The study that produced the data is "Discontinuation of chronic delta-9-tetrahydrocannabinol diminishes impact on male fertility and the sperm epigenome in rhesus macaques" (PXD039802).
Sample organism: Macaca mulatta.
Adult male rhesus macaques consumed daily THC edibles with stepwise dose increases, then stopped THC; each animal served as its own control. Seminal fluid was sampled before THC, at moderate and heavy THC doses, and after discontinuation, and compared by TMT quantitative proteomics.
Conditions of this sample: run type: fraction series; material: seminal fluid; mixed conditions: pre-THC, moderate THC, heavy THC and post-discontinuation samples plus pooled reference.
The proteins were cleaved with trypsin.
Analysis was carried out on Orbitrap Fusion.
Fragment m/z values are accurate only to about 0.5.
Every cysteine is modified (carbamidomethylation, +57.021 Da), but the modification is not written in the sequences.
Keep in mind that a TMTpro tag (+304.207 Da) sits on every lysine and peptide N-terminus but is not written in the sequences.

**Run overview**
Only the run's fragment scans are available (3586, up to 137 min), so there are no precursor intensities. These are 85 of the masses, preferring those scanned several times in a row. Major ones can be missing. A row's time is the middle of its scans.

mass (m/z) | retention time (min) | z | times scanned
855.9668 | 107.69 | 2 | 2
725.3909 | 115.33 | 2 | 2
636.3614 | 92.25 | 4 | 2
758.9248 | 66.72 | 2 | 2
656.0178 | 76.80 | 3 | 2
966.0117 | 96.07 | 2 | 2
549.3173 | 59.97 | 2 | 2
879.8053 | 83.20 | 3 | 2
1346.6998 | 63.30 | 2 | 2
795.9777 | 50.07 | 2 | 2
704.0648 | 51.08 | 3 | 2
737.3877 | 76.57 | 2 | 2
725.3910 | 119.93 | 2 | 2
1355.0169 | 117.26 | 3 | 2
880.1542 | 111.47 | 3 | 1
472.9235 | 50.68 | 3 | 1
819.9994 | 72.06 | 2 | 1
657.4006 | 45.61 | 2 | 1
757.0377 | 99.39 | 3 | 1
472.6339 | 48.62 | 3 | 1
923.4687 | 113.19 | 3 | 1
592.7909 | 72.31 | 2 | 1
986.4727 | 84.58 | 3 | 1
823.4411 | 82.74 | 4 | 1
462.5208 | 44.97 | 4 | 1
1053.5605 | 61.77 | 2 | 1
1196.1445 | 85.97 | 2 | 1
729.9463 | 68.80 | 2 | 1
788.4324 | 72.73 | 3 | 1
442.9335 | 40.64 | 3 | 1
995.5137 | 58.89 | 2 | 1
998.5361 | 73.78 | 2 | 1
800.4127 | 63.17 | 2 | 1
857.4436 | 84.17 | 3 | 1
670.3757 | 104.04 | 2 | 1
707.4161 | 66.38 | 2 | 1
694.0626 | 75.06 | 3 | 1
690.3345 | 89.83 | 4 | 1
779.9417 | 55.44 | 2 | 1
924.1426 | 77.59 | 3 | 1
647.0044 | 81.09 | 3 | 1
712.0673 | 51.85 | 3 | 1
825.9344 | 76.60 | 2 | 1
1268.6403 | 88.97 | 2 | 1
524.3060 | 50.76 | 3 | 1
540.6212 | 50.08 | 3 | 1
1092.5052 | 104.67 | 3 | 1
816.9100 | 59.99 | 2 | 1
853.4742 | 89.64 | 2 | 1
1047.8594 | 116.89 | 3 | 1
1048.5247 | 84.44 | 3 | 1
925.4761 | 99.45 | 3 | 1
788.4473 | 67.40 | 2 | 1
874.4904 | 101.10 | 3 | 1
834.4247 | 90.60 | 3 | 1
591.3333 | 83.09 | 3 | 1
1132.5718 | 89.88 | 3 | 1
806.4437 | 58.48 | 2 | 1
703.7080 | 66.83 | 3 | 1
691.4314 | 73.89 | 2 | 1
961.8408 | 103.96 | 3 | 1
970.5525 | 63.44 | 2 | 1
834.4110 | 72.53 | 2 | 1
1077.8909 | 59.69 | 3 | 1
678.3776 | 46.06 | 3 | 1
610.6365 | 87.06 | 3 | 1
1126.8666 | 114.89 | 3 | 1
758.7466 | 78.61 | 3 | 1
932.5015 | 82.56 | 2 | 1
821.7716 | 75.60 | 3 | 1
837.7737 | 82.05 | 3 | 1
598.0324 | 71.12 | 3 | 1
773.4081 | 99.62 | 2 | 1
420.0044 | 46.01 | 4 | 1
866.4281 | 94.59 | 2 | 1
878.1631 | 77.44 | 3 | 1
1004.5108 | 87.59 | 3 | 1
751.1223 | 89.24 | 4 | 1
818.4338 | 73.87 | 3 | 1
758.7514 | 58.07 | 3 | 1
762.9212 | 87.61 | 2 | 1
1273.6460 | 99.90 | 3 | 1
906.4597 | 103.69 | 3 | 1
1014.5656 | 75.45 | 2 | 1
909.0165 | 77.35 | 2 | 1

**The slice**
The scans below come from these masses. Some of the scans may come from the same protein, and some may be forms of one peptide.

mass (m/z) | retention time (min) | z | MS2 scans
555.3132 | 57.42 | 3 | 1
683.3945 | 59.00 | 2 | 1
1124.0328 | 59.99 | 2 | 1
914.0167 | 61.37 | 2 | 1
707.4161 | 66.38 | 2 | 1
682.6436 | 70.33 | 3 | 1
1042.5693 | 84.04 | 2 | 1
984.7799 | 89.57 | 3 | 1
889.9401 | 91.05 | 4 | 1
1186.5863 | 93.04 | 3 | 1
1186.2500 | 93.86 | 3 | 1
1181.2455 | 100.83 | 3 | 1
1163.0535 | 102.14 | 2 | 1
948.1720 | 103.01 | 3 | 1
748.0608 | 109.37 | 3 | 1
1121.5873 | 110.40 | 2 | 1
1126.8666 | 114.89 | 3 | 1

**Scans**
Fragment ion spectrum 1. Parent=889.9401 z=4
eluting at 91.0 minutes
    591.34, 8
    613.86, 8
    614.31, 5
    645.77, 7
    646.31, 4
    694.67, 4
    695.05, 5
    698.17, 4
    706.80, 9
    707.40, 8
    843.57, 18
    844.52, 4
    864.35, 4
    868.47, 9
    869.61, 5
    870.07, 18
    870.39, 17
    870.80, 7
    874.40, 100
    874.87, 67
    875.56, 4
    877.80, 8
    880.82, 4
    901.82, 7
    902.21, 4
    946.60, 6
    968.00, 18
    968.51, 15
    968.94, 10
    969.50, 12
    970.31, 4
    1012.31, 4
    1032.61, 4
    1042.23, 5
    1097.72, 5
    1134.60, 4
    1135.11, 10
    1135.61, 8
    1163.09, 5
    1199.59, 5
Annotated peaks: 591.34 is y5 | 1032.61 is y9 | 877.80 is y16^2+ | 868.47 is b5 | 1097.72 is b7 +TQ | 613.86 is b8^2+ +E | 1163.09 is b18^2+ | 869.61 is b5 isotope
Peptide matches:
* LTGYETQEGEFPM(+15.99)VNNGHTVQISLPSTMR (75%)
* LTGYETQEGEFLMVNNGHTVQISLPSTMR (15%)
Different peptides fit this precursor.
Protein: Carbonic anhydrase (CA6, F7GGG0), if the peptide is right

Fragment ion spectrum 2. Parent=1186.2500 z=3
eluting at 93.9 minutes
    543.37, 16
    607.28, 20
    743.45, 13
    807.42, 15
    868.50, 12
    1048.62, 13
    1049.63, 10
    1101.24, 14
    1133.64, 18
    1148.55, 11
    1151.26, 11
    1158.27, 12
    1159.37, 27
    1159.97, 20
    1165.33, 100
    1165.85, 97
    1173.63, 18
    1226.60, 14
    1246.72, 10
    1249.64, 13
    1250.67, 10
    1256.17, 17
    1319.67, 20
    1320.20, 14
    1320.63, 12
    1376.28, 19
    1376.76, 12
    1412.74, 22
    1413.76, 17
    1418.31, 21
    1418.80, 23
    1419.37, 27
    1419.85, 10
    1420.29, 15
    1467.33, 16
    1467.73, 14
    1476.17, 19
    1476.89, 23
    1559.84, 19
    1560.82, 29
Annotated peaks: 607.28 is y5 | 807.42 is y7 +SL | 1048.62 is y9 +QI | 1165.85 is y21^2+ | 868.50 is b5 | 1226.60 is b8 +TQE | 1412.74 is b10 +GE | 1559.84 is b11 +F | 1419.37 is b23^2+ | 1476.17 is b24^2+ +L | 1049.63 is y9 isotope | 1413.76 is b10 isotope
Peptide matches:
* LTGYETQEGEFPMVNNGHTVQISLPSTM(+15.99)R (90%)
Protein: Carbonic anhydrase (CA6, F7GGG0)

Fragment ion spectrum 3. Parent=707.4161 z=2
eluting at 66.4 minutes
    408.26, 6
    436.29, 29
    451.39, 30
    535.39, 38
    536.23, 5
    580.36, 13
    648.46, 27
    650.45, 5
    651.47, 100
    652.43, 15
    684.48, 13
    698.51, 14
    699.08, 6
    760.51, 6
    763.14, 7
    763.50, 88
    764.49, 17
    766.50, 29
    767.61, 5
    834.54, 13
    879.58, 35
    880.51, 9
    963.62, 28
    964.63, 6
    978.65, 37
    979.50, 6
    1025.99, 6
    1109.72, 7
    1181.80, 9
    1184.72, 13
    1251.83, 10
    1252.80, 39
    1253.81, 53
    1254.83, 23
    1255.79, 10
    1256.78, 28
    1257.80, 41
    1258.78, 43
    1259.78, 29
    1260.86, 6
Annotated peaks: 451.39 is y1 +K | 580.36 is y2 +E | 651.47 is y3 +A | 766.50 is y4 +D | 879.58 is y5 +L | 978.65 is y6 +V | 436.29 is b1 +M | 535.39 is b2 +V | 648.46 is b3 +L | 763.50 is b4 +D | 834.54 is b5 +A | 963.62 is b6 +E | 408.26 is a1 | 698.51 is prec-H2O^2+ | 536.23 is b2 isotope | 652.43 is y3 isotope | 764.49 is b4 isotope | 767.61 is y4 isotope | 880.51 is y5 isotope | 964.63 is b6 isotope | 979.50 is y6 isotope
Peptide matches:
* MVLDAEK (99%)
Protein: Heat shock 70 kDa protein 1-like (HSPA1L, F7CZ86)

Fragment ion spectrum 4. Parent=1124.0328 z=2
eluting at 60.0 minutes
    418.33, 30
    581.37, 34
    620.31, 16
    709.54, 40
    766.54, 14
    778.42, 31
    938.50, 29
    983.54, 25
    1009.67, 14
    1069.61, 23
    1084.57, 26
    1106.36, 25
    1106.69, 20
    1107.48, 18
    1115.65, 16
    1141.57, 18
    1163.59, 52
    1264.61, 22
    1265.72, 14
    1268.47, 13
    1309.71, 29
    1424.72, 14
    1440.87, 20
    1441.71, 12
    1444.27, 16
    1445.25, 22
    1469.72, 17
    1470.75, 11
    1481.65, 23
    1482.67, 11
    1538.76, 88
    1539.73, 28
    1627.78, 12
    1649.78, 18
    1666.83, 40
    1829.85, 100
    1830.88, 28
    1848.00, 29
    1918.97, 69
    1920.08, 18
Annotated peaks: 620.31 is y6 | 778.42 is y8 +GT | 938.50 is y9 +C | 1009.67 is y10 +A | 1106.69 is y11 +P | 1163.59 is y12 +G | 1264.61 is y13 +T | 1424.72 is y14 +C | 1481.65 is y15 +G | 1538.76 is y16 +G | 1666.83 is y17 +Q | 1829.85 is y18 +Y | 418.33 is b1 +L | 581.37 is b2 +Y | 709.54 is b3 +Q | 766.54 is b4 +G | 983.54 is b6 +GC | 1084.57 is b7 +T | 1141.57 is b8 +G | 1309.71 is b10 +PA | 1469.72 is b11 +C | 1627.78 is b13 +GT | 1848.00 is b15 +GY | 1918.97 is b16 +A | 1649.78 is y17-NH3 | 1265.72 is y13 isotope | 1470.75 is b11 isotope | 1482.67 is y15 isotope | 1539.73 is y16 isotope | 1920.08 is b16 isotope
Peptide matches:
* LYQGGCTGPACGTGYAPGR (99%)
Protein: Heat shock 70 kDa protein 1-like (HSPA1L, F7CZ86)

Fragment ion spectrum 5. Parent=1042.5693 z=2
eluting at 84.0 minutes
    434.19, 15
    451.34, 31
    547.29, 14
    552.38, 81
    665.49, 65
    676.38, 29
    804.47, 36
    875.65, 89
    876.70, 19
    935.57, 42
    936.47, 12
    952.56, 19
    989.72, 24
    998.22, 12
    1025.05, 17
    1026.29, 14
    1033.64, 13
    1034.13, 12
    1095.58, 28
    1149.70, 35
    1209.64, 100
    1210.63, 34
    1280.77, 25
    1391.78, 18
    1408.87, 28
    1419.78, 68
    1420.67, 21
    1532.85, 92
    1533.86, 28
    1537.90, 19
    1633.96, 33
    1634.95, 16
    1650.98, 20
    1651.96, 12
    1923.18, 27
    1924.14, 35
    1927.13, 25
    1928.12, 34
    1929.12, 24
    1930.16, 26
Annotated peaks: 451.34 is y1 +K | 552.38 is y2 +T | 665.49 is y3 +I | 875.65 is y5 +PI | 989.72 is y6 +N | 1149.70 is y7 +C | 1280.77 is y8 +M | 1408.87 is y9 +Q | 1537.90 is y10 +E | 1650.98 is y11 +L | 434.19 is b1 +E | 547.29 is b2 +L | 676.38 is b3 +E | 804.47 is b4 +Q | 935.57 is b5 +M | 1095.58 is b6 +C | 1209.64 is b7 +N | 1419.78 is b9 +PI | 1532.85 is b10 +I | 1633.96 is b11 +T | 1391.78 is y9-NH3 or a9 | 1033.64 is prec-H2O^2+ | 876.70 is y5 isotope | 936.47 is b5 isotope | 1210.63 is b7 isotope | 1420.67 is b9 isotope | 1533.86 is b10 isotope | 1634.95 is b11 isotope | 1651.96 is y11 isotope
Peptide matches:
* ELEQMCNPIITK (99%)
Protein: Heat shock 70 kDa protein 1-like (HSPA1L, F7CZ86)

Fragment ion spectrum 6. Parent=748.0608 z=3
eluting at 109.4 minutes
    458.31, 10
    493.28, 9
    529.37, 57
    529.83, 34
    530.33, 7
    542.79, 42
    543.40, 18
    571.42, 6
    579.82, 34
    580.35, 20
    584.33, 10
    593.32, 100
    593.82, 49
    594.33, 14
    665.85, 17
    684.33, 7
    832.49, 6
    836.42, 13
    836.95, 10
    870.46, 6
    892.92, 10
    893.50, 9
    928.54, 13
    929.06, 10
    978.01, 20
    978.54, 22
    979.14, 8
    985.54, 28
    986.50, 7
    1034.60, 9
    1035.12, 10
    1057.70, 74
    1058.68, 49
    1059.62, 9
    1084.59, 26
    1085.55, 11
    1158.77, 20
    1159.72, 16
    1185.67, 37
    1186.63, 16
Annotated peaks: 458.31 is y4 | 832.49 is y7 +NFL | 1057.70 is y9 +PQ | 529.37 is y9^2+ | 1158.77 is y10 +T | 579.82 is y10^2+ | 684.33 is b3 +DYT | 870.46 is b5 +GE | 985.54 is b6 +D | 493.28 is b6^2+ | 1084.59 is b7 +V | 542.79 is b7^2+ | 1185.67 is b8 +T | 593.32 is b8^2+ | 836.42 is b12^2+ | 892.92 is b13^2+ +L | 928.54 is b14^2+ +A | 978.01 is b15^2+ +V | 1034.60 is b16^2+ +L | 584.33 is b8-H2O^2+ | 986.50 is b6 isotope | 1058.68 is y9 isotope | 1085.55 is b7 isotope | 1159.72 is y10 isotope | 1186.63 is b8 isotope
Peptide matches:
* DYTGEDVTPQNFLAVLR (99%)
Protein: Legumain (LGMN, G7MZ11)

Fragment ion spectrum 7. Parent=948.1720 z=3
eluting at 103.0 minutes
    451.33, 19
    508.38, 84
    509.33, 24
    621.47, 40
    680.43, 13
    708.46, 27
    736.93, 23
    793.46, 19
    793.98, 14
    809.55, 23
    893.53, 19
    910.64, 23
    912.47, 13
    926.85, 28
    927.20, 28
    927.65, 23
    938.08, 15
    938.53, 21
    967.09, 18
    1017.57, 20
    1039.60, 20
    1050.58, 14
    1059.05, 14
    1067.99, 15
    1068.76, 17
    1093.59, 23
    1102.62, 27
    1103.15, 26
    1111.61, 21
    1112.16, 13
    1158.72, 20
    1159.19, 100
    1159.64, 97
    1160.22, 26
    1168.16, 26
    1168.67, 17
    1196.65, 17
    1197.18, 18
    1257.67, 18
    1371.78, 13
Annotated peaks: -
Peptide matches: none found

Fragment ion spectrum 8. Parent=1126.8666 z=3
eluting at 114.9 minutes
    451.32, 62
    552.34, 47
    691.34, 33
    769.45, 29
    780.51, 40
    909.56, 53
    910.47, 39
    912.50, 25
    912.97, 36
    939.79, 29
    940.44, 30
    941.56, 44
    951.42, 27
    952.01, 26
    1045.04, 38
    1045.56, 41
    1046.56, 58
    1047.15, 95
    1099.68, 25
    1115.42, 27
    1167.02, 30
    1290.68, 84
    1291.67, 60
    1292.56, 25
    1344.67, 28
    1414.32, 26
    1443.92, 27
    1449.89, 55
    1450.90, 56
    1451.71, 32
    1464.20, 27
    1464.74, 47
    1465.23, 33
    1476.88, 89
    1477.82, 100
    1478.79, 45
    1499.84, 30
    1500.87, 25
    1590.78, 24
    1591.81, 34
Annotated peaks: 451.32 is y1 +K | 552.34 is y2 +T | 780.51 is y4 +DL | 909.56 is y5 +E | 952.01 is y13^2+ | 1045.04 is y15^2+ +SV | 1443.92 is y21^2+ | 769.45 is b4 | 941.56 is b6 +GD | 1290.68 is b8 +WY | 1476.88 is b10 +SV | 1591.81 is b11 +N(+0.98) | 1414.32 is b21^2+ | 1464.74 is b22^2+ +T | 1099.68 is a7 | 910.47 is y5 isotope | 1291.67 is b8 isotope | 1477.82 is b10 isotope
Peptide matches:
* STYLGDWYSVN(+0.98)WM(+15.99)EDSDVEDLTK (70%)
* something unlisted (30%)
Protein: Legumain (LGMN, G7MZ11), if the peptide is right

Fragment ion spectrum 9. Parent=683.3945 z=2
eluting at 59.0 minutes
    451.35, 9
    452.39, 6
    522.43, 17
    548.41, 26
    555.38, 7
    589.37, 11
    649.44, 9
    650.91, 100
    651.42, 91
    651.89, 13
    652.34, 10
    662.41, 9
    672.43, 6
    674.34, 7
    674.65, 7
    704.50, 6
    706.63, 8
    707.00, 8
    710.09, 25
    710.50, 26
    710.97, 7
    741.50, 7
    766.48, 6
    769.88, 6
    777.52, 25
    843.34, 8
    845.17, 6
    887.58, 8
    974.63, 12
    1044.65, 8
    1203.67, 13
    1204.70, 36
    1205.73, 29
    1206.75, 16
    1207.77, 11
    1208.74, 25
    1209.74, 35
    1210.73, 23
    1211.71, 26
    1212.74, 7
Annotated peaks: 589.37 is y5 | 887.58 is y8 +GIQ | 974.63 is y9 +S | 649.44 is b4 | 777.52 is b5 +Q | 1044.65 is b8 +PVA | 451.35 is a2 | 674.34 is prec-H2O^2+
Peptide matches:
* SSGIQPVAFR (90%)
Protein: Opticin (EGK_01778, G7MEW1)

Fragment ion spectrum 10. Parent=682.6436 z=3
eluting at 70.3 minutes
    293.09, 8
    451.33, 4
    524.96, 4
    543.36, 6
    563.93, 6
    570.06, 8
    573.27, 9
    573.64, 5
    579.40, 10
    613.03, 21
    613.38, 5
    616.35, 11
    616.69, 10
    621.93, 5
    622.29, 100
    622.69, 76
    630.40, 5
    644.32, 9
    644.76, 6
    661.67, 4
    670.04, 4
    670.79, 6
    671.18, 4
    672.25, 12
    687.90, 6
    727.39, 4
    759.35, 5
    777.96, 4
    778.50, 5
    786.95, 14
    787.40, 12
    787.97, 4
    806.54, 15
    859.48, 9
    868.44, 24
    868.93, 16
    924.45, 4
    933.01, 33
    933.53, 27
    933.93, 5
Annotated peaks: 672.25 is y5 | 759.35 is y6 +S | 543.36 is b2 +TH | 644.32 is b7^2+ | 687.90 is b8^2+ +S | 786.95 is b10^2+ +PT | 868.44 is b11^2+ +Y | 579.40 is b11^3+ | 933.01 is b12^2+ +E | 622.29 is b12^3+ | 293.09 is y2-H2O | 859.48 is b11-H2O^2+
Peptide matches:
* THCFNWHSPTYEY (99%)
Protein: Legumain (LGMN, G7MZ11)

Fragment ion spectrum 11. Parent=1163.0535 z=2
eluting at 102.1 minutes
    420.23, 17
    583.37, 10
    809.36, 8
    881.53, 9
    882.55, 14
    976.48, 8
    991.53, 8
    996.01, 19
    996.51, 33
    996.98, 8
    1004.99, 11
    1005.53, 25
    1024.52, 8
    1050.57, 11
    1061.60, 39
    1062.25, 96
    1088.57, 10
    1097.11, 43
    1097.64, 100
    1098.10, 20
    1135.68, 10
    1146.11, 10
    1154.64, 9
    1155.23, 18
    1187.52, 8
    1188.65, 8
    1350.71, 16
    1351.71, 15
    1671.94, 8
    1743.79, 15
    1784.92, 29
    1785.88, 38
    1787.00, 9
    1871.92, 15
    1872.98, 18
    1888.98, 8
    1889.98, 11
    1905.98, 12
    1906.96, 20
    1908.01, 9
Annotated peaks: 1905.98 is y16 | 420.23 is b1 +D | 583.37 is b2 +Y | 809.36 is b4 +PE | 1024.52 is b6 +NT | 1187.52 is b7 +Y | 1350.71 is b8 +Y | 1671.94 is b11 +SSF | 1784.92 is b12 +I | 1871.92 is b13 +S | 1004.99 is b14^2+ +H | 1061.60 is b15^2+ +L | 1097.11 is b16^2+ +A | 1888.98 is y16-NH3 | 1351.71 is b8 isotope | 1785.88 is b12 isotope | 1872.98 is b13 isotope | 1889.98 is y16-NH3 isotope
Peptide matches:
* DYPENTYYSSFISHLAN (99%)
Protein: Carbonic anhydrase (CA6, F7GGG0)

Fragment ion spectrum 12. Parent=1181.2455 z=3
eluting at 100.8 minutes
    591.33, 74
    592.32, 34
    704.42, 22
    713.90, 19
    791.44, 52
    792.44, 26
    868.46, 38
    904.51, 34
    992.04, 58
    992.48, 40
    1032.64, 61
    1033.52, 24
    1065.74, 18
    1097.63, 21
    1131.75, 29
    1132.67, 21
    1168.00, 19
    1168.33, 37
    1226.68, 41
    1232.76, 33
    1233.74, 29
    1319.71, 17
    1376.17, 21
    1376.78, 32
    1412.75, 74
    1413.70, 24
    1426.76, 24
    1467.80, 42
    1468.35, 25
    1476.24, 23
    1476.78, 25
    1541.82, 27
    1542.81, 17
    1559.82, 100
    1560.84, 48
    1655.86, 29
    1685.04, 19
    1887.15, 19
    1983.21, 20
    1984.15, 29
Compared with scan 2, this peptide measures about 15.01 Da lighter. Recurring here: scan 2's b5, b8, b10, b11 and b24^2+.
Annotated peaks: 591.33 is y5 | 704.42 is y6 +L | 791.44 is y7 +S | 904.51 is y8 +I | 1032.64 is y9 +Q | 1131.75 is y10 +V | 1232.76 is y11 +T | 1426.76 is y13 +GH | 713.90 is y13^2+ | 1541.82 is y14 +N(+0.98) | 1655.86 is y15 +N | 992.04 is y18^2+ +PMV | 1065.74 is y19^2+ +F | 868.46 is b5 | 1097.63 is b7 +TQ | 1226.68 is b8 +E | 1412.75 is b10 +GE | 1559.82 is b11 +F | 1319.71 is b21^2+ | 1376.17 is b22^2+ +I | 1476.24 is b24^2+ +SL | 592.32 is y5 isotope | 792.44 is y7 isotope | 1033.52 is y9 isotope | 1132.67 is y10 isotope | 1233.74 is y11 isotope | 1413.70 is b10 isotope | 1560.84 is b11 isotope
Peptide matches:
* LTGYETQEGEFPMVNN(+0.98)GHTVQISLPSTMR (95%)
Protein: Carbonic anhydrase (CA6, F7GGG0)

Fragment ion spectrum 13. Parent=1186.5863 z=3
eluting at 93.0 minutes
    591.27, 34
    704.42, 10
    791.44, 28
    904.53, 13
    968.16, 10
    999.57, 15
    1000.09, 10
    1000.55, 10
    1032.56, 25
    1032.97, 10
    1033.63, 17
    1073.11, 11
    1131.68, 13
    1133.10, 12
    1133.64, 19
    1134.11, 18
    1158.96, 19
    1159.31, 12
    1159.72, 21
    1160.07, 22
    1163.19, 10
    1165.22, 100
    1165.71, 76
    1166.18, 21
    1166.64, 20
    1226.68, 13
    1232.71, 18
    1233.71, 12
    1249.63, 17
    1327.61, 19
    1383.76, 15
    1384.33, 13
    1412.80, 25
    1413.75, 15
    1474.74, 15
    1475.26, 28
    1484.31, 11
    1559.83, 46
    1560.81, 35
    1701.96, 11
Annotated peaks: 591.27 is y5 | 704.42 is y6 +L | 791.44 is y7 +S | 904.53 is y8 +I | 1032.56 is y9 +Q | 1131.68 is y10 +V | 1232.71 is y11 +T | 999.57 is y18^2+ | 1073.11 is y19^2+ +F | 1165.71 is y21^2+ +GE | 1226.68 is b8 | 1412.80 is b10 +GE | 1559.83 is b11 +F | 1163.19 is b18^2+ | 1327.61 is b21^2+ +TVQ | 1383.76 is b22^2+ +I | 1474.74 is b24-H2O^2+ | 1233.71 is y11 isotope | 1413.75 is b10 isotope | 1560.81 is b11 isotope
Peptide matches:
* LTGYETQEGEFPM(+15.99)VNNGHTVQISLPSTMR via the M+1 peak (75%)
* LTGYETQEGEFPM(+15.99)VNN(+0.98)GHTVQISLPSTMR (10%)
* something unlisted (15%)
The 1 Da shift has two readings: isotope or deamidation.
Protein: Carbonic anhydrase (CA6, F7GGG0)

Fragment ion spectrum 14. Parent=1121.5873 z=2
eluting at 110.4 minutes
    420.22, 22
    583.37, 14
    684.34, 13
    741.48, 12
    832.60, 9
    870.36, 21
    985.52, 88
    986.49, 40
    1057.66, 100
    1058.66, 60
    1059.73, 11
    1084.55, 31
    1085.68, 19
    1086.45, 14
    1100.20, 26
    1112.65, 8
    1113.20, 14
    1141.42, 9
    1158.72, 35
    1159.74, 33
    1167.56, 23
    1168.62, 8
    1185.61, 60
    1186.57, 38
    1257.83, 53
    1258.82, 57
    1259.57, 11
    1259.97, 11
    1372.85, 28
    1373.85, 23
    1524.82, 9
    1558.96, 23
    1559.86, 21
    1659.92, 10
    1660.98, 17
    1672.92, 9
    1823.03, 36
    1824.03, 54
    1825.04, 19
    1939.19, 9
The same neutral mass as scan 6, at another charge. Shared peaks include that scan's b3, b5, b6, b7, b8, y7, y9 and y10.
Annotated peaks: 832.60 is y7 | 1057.66 is y9 +PQ | 1158.72 is y10 +T | 1257.83 is y11 +V | 1372.85 is y12 +D | 1558.96 is y14 +GE | 1659.92 is y15 +T | 1823.03 is y16 +Y | 420.22 is b1 +D | 583.37 is b2 +Y | 684.34 is b3 +T | 741.48 is b4 +G | 870.36 is b5 +E | 985.52 is b6 +D | 1084.55 is b7 +V | 1185.61 is b8 +T | 1524.82 is b11 +PQN | 1167.56 is b8-H2O | 1112.65 is prec-H2O^2+ | 986.49 is b6 isotope | 1058.66 is y9 isotope | 1085.68 is b7 isotope | 1168.62 is b8-H2O isotope | 1186.57 is b8 isotope | 1373.85 is y12 isotope | 1559.86 is y14 isotope
Peptide matches:
* DYTGEDVTPQNFLAVLR (99%)
Protein: Legumain (LGMN, G7MZ11)

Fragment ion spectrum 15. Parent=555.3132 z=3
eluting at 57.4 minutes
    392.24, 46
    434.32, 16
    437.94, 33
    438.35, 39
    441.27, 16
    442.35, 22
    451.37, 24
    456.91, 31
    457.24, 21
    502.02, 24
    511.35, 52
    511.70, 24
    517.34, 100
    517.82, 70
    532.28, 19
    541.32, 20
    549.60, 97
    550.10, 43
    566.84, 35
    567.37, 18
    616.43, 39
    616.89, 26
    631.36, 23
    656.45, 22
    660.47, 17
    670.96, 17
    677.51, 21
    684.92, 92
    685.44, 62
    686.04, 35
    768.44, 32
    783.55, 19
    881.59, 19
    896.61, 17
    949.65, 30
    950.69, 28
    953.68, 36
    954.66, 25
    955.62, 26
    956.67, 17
Annotated peaks: 532.28 is y4 | 631.36 is y5 +V | 768.44 is y6 +H | 881.59 is y7 +I | 441.27 is y7^2+ | 442.35 is b1 +H | 541.32 is b2 +V | 783.55 is b4 +IE | 392.24 is b4^2+ | 896.61 is b5 +I | 517.34 is b6^2+ +H | 566.84 is b7^2+ +V | 616.43 is b8^2+ +V | 684.92 is b9^2+ +H | 457.24 is b9^3+ | 511.35 is b10^3+ +Y | 549.60 is prec-H2O^3+
Peptide matches:
* HVIEIHVVHYN (99%)
Protein: Carbonic anhydrase (CA6, F7GGG0)

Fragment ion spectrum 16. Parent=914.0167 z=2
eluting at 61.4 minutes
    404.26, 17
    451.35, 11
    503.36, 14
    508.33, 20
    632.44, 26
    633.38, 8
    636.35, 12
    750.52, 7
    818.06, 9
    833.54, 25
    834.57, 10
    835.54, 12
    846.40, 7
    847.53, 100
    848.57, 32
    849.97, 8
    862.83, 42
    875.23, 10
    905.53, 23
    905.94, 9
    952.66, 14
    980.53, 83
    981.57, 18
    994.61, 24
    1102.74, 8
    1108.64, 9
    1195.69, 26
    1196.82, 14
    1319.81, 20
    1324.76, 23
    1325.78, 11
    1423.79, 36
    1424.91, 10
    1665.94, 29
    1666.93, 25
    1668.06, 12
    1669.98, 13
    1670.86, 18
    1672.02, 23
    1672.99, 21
Annotated peaks: 451.35 is y1 +K | 508.33 is y2 +G | 636.35 is y3 +Q | 750.52 is y4 +N | 847.53 is y5 +P | 994.61 is y6 +F | 1108.64 is y7 +N | 1195.69 is y8 +S | 1324.76 is y9 +E | 1423.79 is y10 +V | 404.26 is b1 +V | 503.36 is b2 +V | 632.44 is b3 +E | 833.54 is b5 +SN | 980.53 is b6 +F | 1319.81 is b9 +PNQ | 633.38 is b3 isotope | 834.57 is b5 isotope | 848.57 is y5 isotope | 981.57 is b6 isotope | 1196.82 is y8 isotope | 1325.78 is y9 isotope | 1424.91 is y10 isotope
Peptide matches:
* VVESNFPNQGK (99%)
Protein: Carbonic anhydrase (CA6, F7GGG0)

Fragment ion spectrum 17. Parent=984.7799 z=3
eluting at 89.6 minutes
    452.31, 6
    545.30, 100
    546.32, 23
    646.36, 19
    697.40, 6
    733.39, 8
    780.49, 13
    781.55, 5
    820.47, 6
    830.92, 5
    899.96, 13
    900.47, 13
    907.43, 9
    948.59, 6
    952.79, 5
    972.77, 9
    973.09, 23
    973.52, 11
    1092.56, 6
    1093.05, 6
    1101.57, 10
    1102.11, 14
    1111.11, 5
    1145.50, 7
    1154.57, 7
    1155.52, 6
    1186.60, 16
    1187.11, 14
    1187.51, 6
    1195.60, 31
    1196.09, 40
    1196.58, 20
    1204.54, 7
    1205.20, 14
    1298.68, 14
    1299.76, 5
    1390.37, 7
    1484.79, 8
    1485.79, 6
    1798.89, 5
Annotated peaks: 545.30 is y4 | 646.36 is y5 +T | 733.39 is y6 +S | 820.47 is y7 +S | 907.43 is y8 +S | 1154.57 is y10 +SC | 452.31 is b1 +F | 780.49 is b5 | 1298.68 is b10 | 1484.79 is b11 +W | 1798.89 is b14 +DQA | 899.96 is b14^2+ | 1204.54 is b20^2+ | 1101.57 is b18-H2O^2+ | 1195.60 is b20-H2O^2+ | 546.32 is y4 isotope | 781.55 is b5 isotope | 1299.76 is b10 isotope | 1485.79 is b11 isotope
Peptide matches:
* FGGTICSGDVWDQASCSSSTPCIR (90%)
Protein: Complement C8 alpha chain (C8A, F6U5Q9)

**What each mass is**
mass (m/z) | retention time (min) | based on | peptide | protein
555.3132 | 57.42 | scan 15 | HVIEIHVVHYN | CA6
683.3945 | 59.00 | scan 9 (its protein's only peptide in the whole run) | SSGIQPVAFR | Opticin (G7MEW1) (rests on one peptide)
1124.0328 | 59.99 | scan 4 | LYQGGCTGPACGTGYAPGR | HSPA1L
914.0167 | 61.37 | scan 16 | VVESNFPNQGK | CA6
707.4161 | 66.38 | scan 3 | MVLDAEK | HSPA1L
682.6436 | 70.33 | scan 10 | THCFNWHSPTYEY | LGMN
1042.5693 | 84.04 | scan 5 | ELEQMCNPIITK | HSPA1L
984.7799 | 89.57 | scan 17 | FGGTICSGDVWDQASCSSSTPCIR | C8A
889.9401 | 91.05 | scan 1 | LTGYETQEGEFPM(+15.99)VNNGHTVQISLPSTMR (uncertain) | CA6, if the peptide is right
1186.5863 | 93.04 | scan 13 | LTGYETQEGEFPM(+15.99)VNNGHTVQISLPSTMR via the M+1 peak (uncertain) | CA6
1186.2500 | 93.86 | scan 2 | LTGYETQEGEFPMVNNGHTVQISLPSTM(+15.99)R | CA6
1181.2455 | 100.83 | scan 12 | LTGYETQEGEFPMVNN(+0.98)GHTVQISLPSTMR | CA6
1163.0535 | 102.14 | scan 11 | DYPENTYYSSFISHLAN | CA6
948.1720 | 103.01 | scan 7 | unlabelled | -
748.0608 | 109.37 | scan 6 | DYTGEDVTPQNFLAVLR | LGMN
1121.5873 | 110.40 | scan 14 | DYTGEDVTPQNFLAVLR | LGMN
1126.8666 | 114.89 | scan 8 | STYLGDWYSVN(+0.98)WM(+15.99)EDSDVEDLTK (uncertain) | LGMN, if the peptide is right

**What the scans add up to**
- Scans 2, 11, 12, 13, 15 and 16: 4 peptides of Carbonic anhydrase (CA6, F7GGG0). These scans cover residues 72-100, 137-147, 174-190 and 277-287 of its 336 residues. Scan 1 may belong here too.
- Scans 3, 4 and 5: 3 peptides of Heat shock 70 kDa protein 1-like (HSPA1L, F7CZ86). These scans cover residues 520-526 and 600-630 of its 641 residues.
- Scans 6, 10 and 14: 2 peptides of Legumain (LGMN, G7MZ11). These scans cover residues 102-118 and 388-400 of its 433 residues. Scan 8 may belong here too.